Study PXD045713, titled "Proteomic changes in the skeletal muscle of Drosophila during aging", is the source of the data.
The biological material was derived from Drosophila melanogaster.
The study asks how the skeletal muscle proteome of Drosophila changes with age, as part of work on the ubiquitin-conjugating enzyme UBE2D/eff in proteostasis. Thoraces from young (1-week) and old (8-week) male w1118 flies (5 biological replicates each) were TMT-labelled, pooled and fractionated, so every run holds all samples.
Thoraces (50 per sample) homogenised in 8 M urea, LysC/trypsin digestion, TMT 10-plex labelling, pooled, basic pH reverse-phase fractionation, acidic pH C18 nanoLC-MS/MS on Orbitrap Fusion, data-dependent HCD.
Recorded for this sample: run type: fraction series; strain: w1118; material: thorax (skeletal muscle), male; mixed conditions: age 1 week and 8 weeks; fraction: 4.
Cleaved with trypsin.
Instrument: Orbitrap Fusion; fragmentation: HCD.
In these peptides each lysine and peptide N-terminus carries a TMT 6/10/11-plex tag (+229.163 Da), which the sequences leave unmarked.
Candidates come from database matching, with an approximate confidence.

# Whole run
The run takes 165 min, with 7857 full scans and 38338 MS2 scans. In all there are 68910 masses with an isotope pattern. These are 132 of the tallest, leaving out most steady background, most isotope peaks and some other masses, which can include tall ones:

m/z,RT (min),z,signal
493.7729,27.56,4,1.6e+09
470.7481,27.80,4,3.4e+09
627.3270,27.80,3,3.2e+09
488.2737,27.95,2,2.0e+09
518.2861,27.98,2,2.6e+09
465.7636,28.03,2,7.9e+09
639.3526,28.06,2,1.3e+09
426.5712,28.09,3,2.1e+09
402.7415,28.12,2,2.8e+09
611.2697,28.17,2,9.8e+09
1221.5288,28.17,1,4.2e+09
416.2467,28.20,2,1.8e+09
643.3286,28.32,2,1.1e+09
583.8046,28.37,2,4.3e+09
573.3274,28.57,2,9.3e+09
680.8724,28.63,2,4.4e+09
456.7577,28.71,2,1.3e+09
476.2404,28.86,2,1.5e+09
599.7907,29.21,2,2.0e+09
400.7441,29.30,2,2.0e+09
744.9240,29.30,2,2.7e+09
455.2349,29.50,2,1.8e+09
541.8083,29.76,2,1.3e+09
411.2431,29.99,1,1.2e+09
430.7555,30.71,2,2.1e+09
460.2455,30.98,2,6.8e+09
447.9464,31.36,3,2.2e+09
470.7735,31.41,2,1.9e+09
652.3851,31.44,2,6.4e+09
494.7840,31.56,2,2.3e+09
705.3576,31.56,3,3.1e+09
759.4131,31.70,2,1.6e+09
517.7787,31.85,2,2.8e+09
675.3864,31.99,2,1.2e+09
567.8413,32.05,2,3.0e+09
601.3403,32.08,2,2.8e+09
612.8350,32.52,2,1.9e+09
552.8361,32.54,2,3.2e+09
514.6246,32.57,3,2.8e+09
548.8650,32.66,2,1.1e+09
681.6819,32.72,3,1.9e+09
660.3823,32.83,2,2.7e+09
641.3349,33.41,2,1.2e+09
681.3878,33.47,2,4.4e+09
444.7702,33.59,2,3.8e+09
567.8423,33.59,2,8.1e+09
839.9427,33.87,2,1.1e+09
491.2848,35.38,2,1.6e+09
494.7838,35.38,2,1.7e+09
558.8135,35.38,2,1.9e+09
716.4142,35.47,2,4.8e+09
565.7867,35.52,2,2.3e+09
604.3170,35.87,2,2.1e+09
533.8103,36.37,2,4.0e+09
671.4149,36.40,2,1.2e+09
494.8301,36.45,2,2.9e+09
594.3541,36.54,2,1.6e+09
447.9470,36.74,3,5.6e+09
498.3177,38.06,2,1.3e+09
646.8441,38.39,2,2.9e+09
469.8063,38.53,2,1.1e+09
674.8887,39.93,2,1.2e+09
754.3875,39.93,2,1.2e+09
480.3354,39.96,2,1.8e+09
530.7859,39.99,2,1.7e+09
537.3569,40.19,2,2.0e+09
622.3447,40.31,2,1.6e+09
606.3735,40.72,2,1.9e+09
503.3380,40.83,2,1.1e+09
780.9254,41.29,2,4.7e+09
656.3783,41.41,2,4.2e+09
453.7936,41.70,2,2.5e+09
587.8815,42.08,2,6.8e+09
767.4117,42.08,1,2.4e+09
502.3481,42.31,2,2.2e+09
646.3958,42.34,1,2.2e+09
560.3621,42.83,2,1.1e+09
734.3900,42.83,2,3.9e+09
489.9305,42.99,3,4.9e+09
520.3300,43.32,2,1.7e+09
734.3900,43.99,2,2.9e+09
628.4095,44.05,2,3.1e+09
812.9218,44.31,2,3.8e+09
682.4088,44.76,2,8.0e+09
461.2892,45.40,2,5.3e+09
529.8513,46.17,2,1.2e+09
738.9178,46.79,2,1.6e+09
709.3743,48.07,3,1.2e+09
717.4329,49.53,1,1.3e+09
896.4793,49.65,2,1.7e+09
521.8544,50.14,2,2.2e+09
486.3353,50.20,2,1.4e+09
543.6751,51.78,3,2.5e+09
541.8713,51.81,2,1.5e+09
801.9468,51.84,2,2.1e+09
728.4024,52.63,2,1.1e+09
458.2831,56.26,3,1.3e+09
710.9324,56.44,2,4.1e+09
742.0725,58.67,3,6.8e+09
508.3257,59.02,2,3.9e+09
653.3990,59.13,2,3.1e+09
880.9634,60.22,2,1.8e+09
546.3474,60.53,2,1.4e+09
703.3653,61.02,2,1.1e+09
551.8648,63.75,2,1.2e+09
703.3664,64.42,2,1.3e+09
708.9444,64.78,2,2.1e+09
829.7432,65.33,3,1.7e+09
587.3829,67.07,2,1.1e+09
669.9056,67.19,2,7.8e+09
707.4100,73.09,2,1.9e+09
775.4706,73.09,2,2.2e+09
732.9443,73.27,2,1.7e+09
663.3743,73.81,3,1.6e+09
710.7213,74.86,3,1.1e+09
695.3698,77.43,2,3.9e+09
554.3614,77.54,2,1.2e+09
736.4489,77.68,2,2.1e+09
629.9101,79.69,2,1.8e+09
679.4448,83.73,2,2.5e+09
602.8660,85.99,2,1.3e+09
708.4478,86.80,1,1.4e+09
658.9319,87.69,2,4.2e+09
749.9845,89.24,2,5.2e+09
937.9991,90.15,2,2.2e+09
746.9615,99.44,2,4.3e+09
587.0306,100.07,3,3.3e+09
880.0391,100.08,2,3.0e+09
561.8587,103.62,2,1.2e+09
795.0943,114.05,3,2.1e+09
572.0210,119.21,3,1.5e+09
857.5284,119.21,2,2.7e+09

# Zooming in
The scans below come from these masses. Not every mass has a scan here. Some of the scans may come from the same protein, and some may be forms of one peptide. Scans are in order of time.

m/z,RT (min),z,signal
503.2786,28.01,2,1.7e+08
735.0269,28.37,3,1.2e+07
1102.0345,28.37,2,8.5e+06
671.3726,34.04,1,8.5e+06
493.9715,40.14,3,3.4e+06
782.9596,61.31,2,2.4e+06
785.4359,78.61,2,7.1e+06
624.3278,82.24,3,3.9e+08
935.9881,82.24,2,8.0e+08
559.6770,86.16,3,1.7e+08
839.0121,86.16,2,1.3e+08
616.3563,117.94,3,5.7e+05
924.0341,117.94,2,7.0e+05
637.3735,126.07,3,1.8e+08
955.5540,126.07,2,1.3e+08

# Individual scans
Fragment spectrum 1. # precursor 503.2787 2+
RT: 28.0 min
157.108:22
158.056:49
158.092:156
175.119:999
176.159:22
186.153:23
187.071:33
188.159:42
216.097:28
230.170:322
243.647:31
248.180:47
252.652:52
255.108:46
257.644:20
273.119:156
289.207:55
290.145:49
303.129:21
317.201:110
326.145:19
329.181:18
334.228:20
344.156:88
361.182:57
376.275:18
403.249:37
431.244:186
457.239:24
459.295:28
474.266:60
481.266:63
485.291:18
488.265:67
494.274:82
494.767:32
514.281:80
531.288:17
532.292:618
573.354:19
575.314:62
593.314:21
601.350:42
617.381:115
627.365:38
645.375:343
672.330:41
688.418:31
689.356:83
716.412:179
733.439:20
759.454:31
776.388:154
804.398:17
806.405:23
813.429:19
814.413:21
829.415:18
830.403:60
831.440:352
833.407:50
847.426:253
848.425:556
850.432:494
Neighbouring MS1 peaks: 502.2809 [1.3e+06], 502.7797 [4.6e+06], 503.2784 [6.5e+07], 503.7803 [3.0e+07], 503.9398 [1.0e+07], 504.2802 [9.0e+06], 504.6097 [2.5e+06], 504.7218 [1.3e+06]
Best hit: SNTLADR
Confidence in the match: 99%
Fragment matches: {"175.119": "y1", "290.145": "y2", "361.182": "y3", "474.266": "y4", "575.314": "y5", "689.356": "y6", "317.201": "b1", "431.244": "b2", "532.292": "b3", "645.375": "b4", "716.412": "b5", "831.440": "b6", "157.108": "y1-H2O", "158.092": "y1-NH3", "273.119": "y2-NH3", "344.156": "y3-NH3", "457.239": "y4-NH3", "672.330": "y6-NH3", "514.281": "b3-H2O", "627.365": "b4-H2O", "813.429": "b6-H2O", "814.413": "b6-NH3", "289.207": "a1", "403.249": "a2", "617.381": "a4", "688.418": "a5", "494.274": "precursor-H2O^2+", "494.767": "precursor-NH3^2+", "187.071": "internal-AD", "216.097": "internal-NT", "329.181": "internal-NTL", "230.170": "tag ion"}

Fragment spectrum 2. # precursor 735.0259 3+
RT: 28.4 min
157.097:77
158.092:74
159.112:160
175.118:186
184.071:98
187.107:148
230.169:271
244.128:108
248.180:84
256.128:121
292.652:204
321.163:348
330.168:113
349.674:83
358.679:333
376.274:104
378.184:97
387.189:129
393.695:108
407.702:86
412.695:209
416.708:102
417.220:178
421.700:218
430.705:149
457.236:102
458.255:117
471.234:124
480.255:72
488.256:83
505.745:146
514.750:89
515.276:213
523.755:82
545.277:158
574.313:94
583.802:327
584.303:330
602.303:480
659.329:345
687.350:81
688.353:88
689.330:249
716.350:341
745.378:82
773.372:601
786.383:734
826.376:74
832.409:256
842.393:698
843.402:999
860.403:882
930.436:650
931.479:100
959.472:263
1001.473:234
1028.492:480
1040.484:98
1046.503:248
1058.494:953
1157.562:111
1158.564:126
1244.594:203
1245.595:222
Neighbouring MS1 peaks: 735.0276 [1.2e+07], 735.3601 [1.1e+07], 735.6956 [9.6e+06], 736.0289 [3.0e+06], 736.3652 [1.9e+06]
Best hit: GGGGGSGGGSVSVGASGPSGGAGGAGR
Confidence in the match: 99%
Fragment matches: {"175.118": "y1", "417.220": "y5", "488.256": "y6", "545.277": "y7", "689.330": "y9", "786.383": "y10", "393.695": "y10^2+", "843.402": "y11", "930.436": "y12", "1001.473": "y13", "1058.494": "y14", "1157.562": "y15", "1244.594": "y16", "458.255": "b4", "515.276": "b5", "602.303": "b6", "659.329": "b7", "716.350": "b8", "773.372": "b9", "860.403": "b10", "959.472": "b11", "1046.503": "b12", "158.092": "y1-NH3", "471.234": "y6-NH3", "826.376": "y11-NH3", "1040.484": "y14-H2O", "842.393": "b10-H2O", "1028.492": "b12-H2O", "574.313": "a6", "688.353": "a8", "745.378": "a9", "832.409": "a10", "931.479": "a11", "157.097": "internal-VG", "159.112": "internal-SV-CO", "187.107": "internal-SV", "244.128": "internal-GSV", "230.169": "tag ion", "1158.564": "y15 isotope", "1245.595": "y16 isotope"}

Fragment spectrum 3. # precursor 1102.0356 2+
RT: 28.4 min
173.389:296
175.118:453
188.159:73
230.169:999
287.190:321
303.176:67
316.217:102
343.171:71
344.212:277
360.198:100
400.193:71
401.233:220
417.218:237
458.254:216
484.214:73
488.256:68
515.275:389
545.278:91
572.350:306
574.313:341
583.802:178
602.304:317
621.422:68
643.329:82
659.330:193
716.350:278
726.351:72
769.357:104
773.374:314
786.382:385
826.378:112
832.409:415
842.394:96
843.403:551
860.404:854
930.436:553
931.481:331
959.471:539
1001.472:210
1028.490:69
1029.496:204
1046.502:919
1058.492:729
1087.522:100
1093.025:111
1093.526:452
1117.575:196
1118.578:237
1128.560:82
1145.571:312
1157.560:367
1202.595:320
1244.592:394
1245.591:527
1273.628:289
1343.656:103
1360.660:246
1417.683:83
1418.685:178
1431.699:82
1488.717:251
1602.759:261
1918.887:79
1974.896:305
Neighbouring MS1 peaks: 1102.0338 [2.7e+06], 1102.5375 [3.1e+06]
Same neutral mass as scan 2, at another charge and at about the same time. Shared peaks include that scan's y7, y10, y11, y12, y13, y14, y15 and y16.
Best hit: GGGGGSGGGSVSVGASGPSGGAGGAGR
Confidence in the match: 99%
Fragment matches: {"175.118": "y1", "303.176": "y3", "360.198": "y4", "417.218": "y5", "488.256": "y6", "545.278": "y7", "786.382": "y10", "843.403": "y11", "930.436": "y12", "1001.472": "y13", "1058.492": "y14", "1157.560": "y15", "1244.592": "y16", "1343.656": "y17", "287.190": "b1", "344.212": "b2", "401.233": "b3", "458.254": "b4", "515.275": "b5", "602.304": "b6", "659.330": "b7", "716.350": "b8", "773.374": "b9", "860.404": "b10", "959.471": "b11", "1046.502": "b12", "1145.571": "b13", "1202.595": "b14", "1273.628": "b15", "1360.660": "b16", "1417.683": "b17", "343.171": "y4-NH3", "400.193": "y5-NH3", "769.357": "y10-NH3", "826.378": "y11-NH3", "842.394": "b10-H2O", "1028.490": "b12-H2O", "316.217": "a2", "574.313": "a6", "832.409": "a10", "931.481": "a11", "1117.575": "a13", "1093.025": "precursor-H2O^2+", "1093.526": "precursor-NH3^2+", "230.169": "tag ion", "1118.578": "a13 isotope", "1245.591": "y16 isotope"}

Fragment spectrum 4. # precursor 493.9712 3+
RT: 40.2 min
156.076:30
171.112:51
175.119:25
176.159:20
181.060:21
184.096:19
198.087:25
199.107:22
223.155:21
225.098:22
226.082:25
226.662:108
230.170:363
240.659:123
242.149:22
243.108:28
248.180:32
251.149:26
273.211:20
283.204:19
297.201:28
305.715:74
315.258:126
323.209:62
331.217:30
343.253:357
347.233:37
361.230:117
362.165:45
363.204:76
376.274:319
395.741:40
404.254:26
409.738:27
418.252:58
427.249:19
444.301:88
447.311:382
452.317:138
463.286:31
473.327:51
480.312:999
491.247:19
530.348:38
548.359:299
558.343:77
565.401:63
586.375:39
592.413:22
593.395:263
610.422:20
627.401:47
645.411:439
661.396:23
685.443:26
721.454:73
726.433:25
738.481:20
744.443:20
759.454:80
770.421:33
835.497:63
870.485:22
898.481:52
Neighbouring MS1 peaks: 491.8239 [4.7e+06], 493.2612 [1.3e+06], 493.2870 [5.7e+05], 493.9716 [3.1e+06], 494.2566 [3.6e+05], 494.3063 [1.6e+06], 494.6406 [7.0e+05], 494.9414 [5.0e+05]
Best hit: IHIQNPTAK
Confidence in the match: 99%
Fragment matches: {"376.274": "y1", "447.311": "y2", "548.359": "y3", "645.411": "y4", "323.209": "y4^2+", "759.454": "y5", "343.253": "b1", "480.312": "b2", "240.659": "b2^2+", "593.395": "b3", "297.201": "b3^2+", "721.454": "b4", "361.230": "b4^2+", "835.497": "b5", "418.252": "b5^2+", "530.348": "y3-H2O", "627.401": "y4-H2O", "870.485": "y6-NH3", "409.738": "b5-NH3^2+", "315.258": "a1", "452.317": "a2", "565.401": "a3", "171.112": "internal-PT-CO", "199.107": "internal-PT", "223.155": "internal-HI-CO", "242.149": "internal-IQ", "243.108": "internal-QN", "251.149": "internal-HI", "230.170": "tag ion"}

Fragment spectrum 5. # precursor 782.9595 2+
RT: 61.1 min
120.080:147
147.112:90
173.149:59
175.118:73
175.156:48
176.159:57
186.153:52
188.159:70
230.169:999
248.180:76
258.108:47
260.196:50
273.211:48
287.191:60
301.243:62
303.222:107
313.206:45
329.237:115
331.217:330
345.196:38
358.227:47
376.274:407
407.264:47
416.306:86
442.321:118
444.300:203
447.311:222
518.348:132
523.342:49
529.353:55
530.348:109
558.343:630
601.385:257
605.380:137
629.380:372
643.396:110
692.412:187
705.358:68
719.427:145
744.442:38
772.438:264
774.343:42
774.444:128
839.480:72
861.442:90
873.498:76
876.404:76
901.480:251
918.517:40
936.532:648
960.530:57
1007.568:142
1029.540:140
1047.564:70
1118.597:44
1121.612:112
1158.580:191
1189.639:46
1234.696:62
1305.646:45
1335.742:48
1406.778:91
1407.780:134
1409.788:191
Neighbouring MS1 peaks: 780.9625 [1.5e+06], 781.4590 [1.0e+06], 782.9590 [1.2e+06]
Best hit: TLNAPFSSAAK
Confidence in the match: 99%
Fragment matches: {"376.274": "y1", "447.311": "y2", "518.348": "y3", "605.380": "y4", "692.412": "y5", "839.480": "y6", "936.532": "y7", "1007.568": "y8", "1121.612": "y9", "1234.696": "y10", "331.217": "b1", "444.300": "b2", "558.343": "b3", "629.380": "b4", "873.498": "b6", "960.530": "b7", "1047.564": "b8", "1118.597": "b9", "1189.639": "b10", "918.517": "y7-H2O", "303.222": "a1", "416.306": "a2", "530.348": "a3", "601.385": "a4", "774.444": "precursor-NH3^2+", "120.080": "Imm-F", "230.169": "tag ion"}

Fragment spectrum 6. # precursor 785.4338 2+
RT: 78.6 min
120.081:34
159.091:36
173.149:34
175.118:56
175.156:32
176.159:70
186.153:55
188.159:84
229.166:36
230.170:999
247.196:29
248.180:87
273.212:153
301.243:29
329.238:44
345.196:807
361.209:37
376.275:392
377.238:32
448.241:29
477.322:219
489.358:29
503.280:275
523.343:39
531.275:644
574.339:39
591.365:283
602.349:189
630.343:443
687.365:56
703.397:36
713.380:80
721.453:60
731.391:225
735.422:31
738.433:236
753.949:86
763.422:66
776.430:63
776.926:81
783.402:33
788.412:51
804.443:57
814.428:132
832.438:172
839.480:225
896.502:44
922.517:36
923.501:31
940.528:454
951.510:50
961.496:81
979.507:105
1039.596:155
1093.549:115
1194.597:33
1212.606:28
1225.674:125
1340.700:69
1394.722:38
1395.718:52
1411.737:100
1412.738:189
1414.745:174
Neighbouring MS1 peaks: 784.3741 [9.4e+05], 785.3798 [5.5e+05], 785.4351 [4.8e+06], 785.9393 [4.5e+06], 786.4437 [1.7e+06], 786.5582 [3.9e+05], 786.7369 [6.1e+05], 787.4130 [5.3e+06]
Best hit: DWVTTFNTK
Confidence in the match: 99%
Fragment matches: {"376.275": "y1", "477.322": "y2", "591.365": "y3", "738.433": "y4", "839.480": "y5", "940.528": "y6", "1039.596": "y7", "1225.674": "y8", "345.196": "b1", "531.275": "b2", "630.343": "b3", "731.391": "b4", "832.438": "b5", "979.507": "b6", "1093.549": "b7", "1194.597": "b8", "574.339": "y3-NH3", "361.209": "y4-NH3^2+", "922.517": "y6-H2O", "923.501": "y6-NH3", "713.380": "b4-H2O", "814.428": "b5-H2O", "961.496": "b6-H2O", "503.280": "a2", "602.349": "a3", "703.397": "a4", "804.443": "a5", "951.510": "a6", "776.430": "precursor-H2O^2+", "776.926": "precursor-NH3^2+", "120.081": "Imm-F", "159.091": "Imm-W", "230.170": "tag ion"}

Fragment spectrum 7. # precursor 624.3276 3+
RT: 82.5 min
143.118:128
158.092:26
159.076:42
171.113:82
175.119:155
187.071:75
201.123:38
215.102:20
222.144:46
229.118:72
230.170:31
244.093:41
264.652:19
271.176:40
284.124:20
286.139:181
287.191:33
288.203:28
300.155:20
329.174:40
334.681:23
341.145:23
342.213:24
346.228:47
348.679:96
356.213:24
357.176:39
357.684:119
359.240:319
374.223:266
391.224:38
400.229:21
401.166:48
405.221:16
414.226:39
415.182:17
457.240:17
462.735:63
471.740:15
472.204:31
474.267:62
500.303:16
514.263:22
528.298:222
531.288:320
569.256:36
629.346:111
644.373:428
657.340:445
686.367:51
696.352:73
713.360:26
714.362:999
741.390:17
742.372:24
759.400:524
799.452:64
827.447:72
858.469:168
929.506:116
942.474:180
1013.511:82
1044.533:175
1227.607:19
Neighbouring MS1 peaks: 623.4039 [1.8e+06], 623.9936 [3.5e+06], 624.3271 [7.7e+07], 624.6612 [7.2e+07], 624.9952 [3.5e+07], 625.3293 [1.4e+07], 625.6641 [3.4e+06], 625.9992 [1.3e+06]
Best hit: GSPGEGIDAVDLGDALR
Confidence in the match: 99%
Fragment matches: {"175.119": "y1", "288.203": "y2", "359.240": "y3", "474.267": "y4", "531.288": "y5", "644.373": "y6", "759.400": "y7", "858.469": "y8", "929.506": "y9", "1044.533": "y10", "287.191": "b1", "374.223": "b2", "528.298": "b4", "657.340": "b5", "714.362": "b6", "827.447": "b7", "942.474": "b8", "1013.511": "b9", "1227.607": "b11", "158.092": "y1-NH3", "271.176": "y2-NH3", "342.213": "y3-NH3", "457.240": "y4-NH3", "514.263": "y5-NH3", "741.390": "y7-H2O", "742.372": "y7-NH3", "356.213": "b2-H2O", "696.352": "b6-H2O", "346.228": "a2", "500.303": "a4", "629.346": "a5", "686.367": "a6", "799.452": "a7", "143.118": "internal-GI-CO", "159.076": "internal-GE-CO", "171.113": "internal-GI", "187.071": "internal-GE", "201.123": "internal-ID-CO", "215.102": "internal-VD", "229.118": "internal-ID", "244.093": "internal-GEG", "284.124": "internal-PGE", "286.139": "internal-GID", "300.155": "internal-EGI", "341.145": "internal-PGEG", "357.176": "internal-GEGI", "401.166": "internal-DAVD", "415.182": "internal-EGID", "569.256": "internal-PGEGID", "230.170": "tag ion"}

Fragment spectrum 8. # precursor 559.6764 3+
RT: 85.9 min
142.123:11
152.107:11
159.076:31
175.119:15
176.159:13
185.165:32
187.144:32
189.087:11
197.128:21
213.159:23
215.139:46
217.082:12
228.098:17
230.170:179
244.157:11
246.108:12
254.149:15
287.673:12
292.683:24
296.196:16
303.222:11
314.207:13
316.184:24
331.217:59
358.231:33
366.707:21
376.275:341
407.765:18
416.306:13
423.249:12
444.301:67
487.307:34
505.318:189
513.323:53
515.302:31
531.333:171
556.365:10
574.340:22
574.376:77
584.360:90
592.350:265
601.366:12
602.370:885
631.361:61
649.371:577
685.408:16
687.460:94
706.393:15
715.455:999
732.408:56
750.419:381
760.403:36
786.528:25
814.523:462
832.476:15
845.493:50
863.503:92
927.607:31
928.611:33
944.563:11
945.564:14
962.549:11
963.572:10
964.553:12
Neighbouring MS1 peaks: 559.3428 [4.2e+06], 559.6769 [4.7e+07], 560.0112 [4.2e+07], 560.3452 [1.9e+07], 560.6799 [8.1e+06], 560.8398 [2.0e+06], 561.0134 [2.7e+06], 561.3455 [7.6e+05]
Best hit: TISAIVLTGSEK
Confidence in the match: 99%
Fragment matches: {"376.275": "y1", "505.318": "y2", "592.350": "y3", "649.371": "y4", "750.419": "y5", "863.503": "y6", "331.217": "b1", "444.301": "b2", "531.333": "b3", "602.370": "b4", "715.455": "b5", "814.523": "b6", "927.607": "b7", "487.307": "y2-H2O", "244.157": "y2-H2O^2+", "574.340": "y3-H2O", "287.673": "y3-H2O^2+", "631.361": "y4-H2O", "316.184": "y4-H2O^2+", "732.408": "y5-H2O", "366.707": "y5-H2O^2+", "845.493": "y6-H2O", "423.249": "y6-H2O^2+", "944.563": "y7-H2O", "513.323": "b3-H2O", "584.360": "b4-H2O", "303.222": "a1", "416.306": "a2", "574.376": "a4", "687.460": "a5", "786.528": "a6", "159.076": "internal-SA", "185.165": "internal-IV-CO", "187.144": "internal-LT-CO", "189.087": "internal-SE-CO", "197.128": "internal-LT-H2O", "213.159": "internal-IV", "215.139": "internal-LT", "217.082": "internal-SE", "228.098": "internal-TGS-H2O", "246.108": "internal-TGS", "296.196": "internal-VLT-H2O", "314.207": "internal-VLT", "230.170": "tag ion", "928.611": "b7 isotope"}
Another precursor seems to contribute: LGDGLFLR (2+), giving y1 175.119, b3 515.302, b5 685.408, b6 832.476, b7 945.564

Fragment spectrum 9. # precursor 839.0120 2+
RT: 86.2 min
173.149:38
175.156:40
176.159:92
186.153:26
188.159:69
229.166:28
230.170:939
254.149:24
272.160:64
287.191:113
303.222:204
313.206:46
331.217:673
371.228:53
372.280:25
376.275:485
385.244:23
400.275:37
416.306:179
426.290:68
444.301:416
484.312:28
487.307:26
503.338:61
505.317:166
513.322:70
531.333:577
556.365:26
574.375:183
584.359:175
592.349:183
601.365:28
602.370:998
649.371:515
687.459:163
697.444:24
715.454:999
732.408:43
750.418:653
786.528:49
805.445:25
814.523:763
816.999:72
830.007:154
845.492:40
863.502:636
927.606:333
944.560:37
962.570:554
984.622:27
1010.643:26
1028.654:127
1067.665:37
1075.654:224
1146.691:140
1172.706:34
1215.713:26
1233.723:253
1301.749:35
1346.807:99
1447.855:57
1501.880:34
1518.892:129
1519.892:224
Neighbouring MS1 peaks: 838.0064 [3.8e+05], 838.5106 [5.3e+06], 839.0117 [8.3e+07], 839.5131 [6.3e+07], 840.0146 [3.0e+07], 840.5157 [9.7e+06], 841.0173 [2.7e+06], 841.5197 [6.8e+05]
The same neutral mass as scan 8, in a different charge state and at about the same time. Recurring here: scan 8's b6, b7, y1, y2, y3, y4, y5 and y6.
Best hit: TISAIVLTGSEK
Confidence in the match: 99%
Fragment matches: {"376.275": "y1", "505.317": "y2", "592.349": "y3", "649.371": "y4", "750.418": "y5", "863.502": "y6", "962.570": "y7", "1075.654": "y8", "1146.691": "y9", "1233.723": "y10", "1346.807": "y11", "331.217": "b1", "444.301": "b2", "531.333": "b3", "602.370": "b4", "715.454": "b5", "814.523": "b6", "927.606": "b7", "1028.654": "b8", "1172.706": "b10", "1301.749": "b11", "487.307": "y2-H2O", "732.408": "y5-H2O", "845.492": "y6-H2O", "944.560": "y7-H2O", "1215.713": "y10-H2O", "426.290": "b2-H2O", "513.322": "b3-H2O", "584.359": "b4-H2O", "697.444": "b5-H2O", "1010.643": "b8-H2O", "1067.665": "b9-H2O", "303.222": "a1", "416.306": "a2", "503.338": "a3", "574.375": "a4", "687.459": "a5", "786.528": "a6", "830.007": "precursor-H2O^2+", "254.149": "internal-ISA-H2O", "272.160": "internal-ISA", "371.228": "internal-SAIV", "385.244": "internal-ISAI", "230.170": "tag ion"}

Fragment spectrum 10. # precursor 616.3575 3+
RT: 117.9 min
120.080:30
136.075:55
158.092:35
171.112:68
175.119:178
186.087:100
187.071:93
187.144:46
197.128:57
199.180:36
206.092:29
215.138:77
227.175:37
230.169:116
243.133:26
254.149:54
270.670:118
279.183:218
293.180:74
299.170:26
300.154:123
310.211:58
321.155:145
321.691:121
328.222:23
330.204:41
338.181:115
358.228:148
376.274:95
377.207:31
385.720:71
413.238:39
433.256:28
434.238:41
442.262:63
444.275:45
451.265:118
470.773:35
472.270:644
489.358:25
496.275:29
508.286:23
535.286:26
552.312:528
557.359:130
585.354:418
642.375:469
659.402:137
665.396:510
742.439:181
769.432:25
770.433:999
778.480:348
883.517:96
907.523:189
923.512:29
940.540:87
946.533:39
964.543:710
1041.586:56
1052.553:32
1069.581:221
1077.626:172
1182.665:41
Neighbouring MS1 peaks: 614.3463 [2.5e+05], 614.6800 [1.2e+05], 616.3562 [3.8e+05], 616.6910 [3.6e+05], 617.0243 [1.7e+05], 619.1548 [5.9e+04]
Best hit: QNIGQLGELITLYR
Confidence in the match: 99%
Fragment matches: {"175.119": "y1", "338.181": "y2", "451.265": "y3", "552.312": "y4", "665.396": "y5", "778.480": "y6", "907.523": "y7", "964.543": "y8", "1077.626": "y9", "358.228": "b1", "472.270": "b2", "585.354": "b3", "642.375": "b4", "770.433": "b5", "883.517": "b6", "940.540": "b7", "1069.581": "b8", "1182.665": "b9", "158.092": "y1-NH3", "321.155": "y2-NH3", "433.256": "y3-H2O", "434.238": "y3-NH3", "535.286": "y4-NH3", "946.533": "y8-H2O", "923.512": "b7-NH3", "1052.553": "b8-NH3", "444.275": "a2", "557.359": "a3", "742.439": "a5", "1041.586": "a8", "171.112": "internal-IG", "186.087": "internal-GQ", "187.071": "internal-GE", "187.144": "internal-IT-CO", "197.128": "internal-IT-H2O", "199.180": "internal-LI-CO", "215.138": "internal-IT", "227.175": "internal-LI", "243.133": "internal-EL", "299.170": "internal-IGQ", "300.154": "internal-LGE", "310.211": "internal-LIT-H2O", "328.222": "internal-LIT", "413.238": "internal-LGEL", "136.075": "Imm-Y", "230.169": "tag ion"}

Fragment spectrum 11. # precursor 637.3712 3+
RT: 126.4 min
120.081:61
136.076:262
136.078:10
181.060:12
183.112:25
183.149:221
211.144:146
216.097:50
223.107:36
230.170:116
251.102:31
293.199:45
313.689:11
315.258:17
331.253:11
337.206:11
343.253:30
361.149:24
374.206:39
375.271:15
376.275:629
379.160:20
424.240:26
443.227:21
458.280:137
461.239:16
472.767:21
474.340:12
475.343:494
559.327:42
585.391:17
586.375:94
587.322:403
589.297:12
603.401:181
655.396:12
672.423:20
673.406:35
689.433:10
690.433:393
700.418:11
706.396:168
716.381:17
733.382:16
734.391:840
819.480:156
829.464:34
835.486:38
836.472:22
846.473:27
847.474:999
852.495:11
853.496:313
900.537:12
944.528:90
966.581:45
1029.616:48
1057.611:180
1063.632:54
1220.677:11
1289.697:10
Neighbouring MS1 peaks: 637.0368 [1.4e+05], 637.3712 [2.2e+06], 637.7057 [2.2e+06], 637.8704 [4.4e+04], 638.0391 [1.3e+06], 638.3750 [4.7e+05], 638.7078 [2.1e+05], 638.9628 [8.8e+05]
Best hit: LDEFLPIYSQVK
Confidence in the match: 99%
Fragment matches: {"376.275": "y1", "475.343": "y2", "603.401": "y3", "690.433": "y4", "853.496": "y5", "966.581": "y6", "1063.632": "y7", "343.253": "b1", "458.280": "b2", "587.322": "b3", "734.391": "b4", "847.474": "b5", "944.528": "b6", "1057.611": "b7", "1220.677": "b8", "585.391": "y3-H2O", "586.375": "y3-NH3", "672.423": "y4-H2O", "673.406": "y4-NH3", "337.206": "y4-NH3^2+", "835.486": "y5-H2O", "836.472": "y5-NH3", "716.381": "b4-H2O", "829.464": "b5-H2O", "1289.697": "b9-H2O", "315.258": "a1", "559.327": "a3", "706.396": "a4", "819.480": "a5", "1029.616": "a7", "183.149": "internal-LP-CO", "211.144": "internal-LP", "216.097": "internal-SQ", "223.107": "internal-YS-CO", "251.102": "internal-YS", "361.149": "internal-YSQ-H2O", "374.206": "internal-PIY", "379.160": "internal-YSQ", "461.239": "internal-PIYS", "589.297": "internal-PIYSQ", "120.081": "Imm-F", "136.076": "Imm-Y", "230.170": "tag ion"}

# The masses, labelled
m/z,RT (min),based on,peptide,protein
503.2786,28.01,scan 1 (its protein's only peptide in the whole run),SNTLADR,Ndf (rests on one peptide)
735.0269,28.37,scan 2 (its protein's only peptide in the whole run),GGGGGSGGGSVSVGASGPSGGAGGAGR,Cpr73D (rests on one peptide)
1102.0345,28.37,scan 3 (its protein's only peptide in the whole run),GGGGGSGGGSVSVGASGPSGGAGGAGR,Cpr73D (rests on one peptide)
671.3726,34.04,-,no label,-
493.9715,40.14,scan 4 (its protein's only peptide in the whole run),IHIQNPTAK,Gamma-glutamylcyclotransferase (Q8IQT0) (rests on one peptide)
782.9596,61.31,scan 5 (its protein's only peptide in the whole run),TLNAPFSSAAK,DnaJ homolog subfamily B member 9 (Q9VNW1) (rests on one peptide)
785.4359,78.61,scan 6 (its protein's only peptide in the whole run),DWVTTFNTK,Cyp12d1-d (or a close relative) (rests on one peptide)
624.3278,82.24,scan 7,GSPGEGIDAVDLGDALR,Mlc1
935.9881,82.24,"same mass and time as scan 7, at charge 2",GSPGEGIDAVDLGDALR,Mlc1
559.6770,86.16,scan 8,TISAIVLTGSEK,Echs1
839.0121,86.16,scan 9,TISAIVLTGSEK,Echs1
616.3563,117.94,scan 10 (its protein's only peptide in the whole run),QNIGQLGELITLYR,ku80 (rests on one peptide)
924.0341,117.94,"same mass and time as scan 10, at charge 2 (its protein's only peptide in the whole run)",QNIGQLGELITLYR,ku80 (rests on one peptide)
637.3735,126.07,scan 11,LDEFLPIYSQVK,Mlc1
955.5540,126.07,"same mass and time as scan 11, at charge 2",LDEFLPIYSQVK,Mlc1

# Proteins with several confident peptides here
- Scans 7 and 11: 2 peptides of Myosin light chain alkali (Mlc1, P06742). These scans cover residues 20-36 and 63-74 of its 155 residues.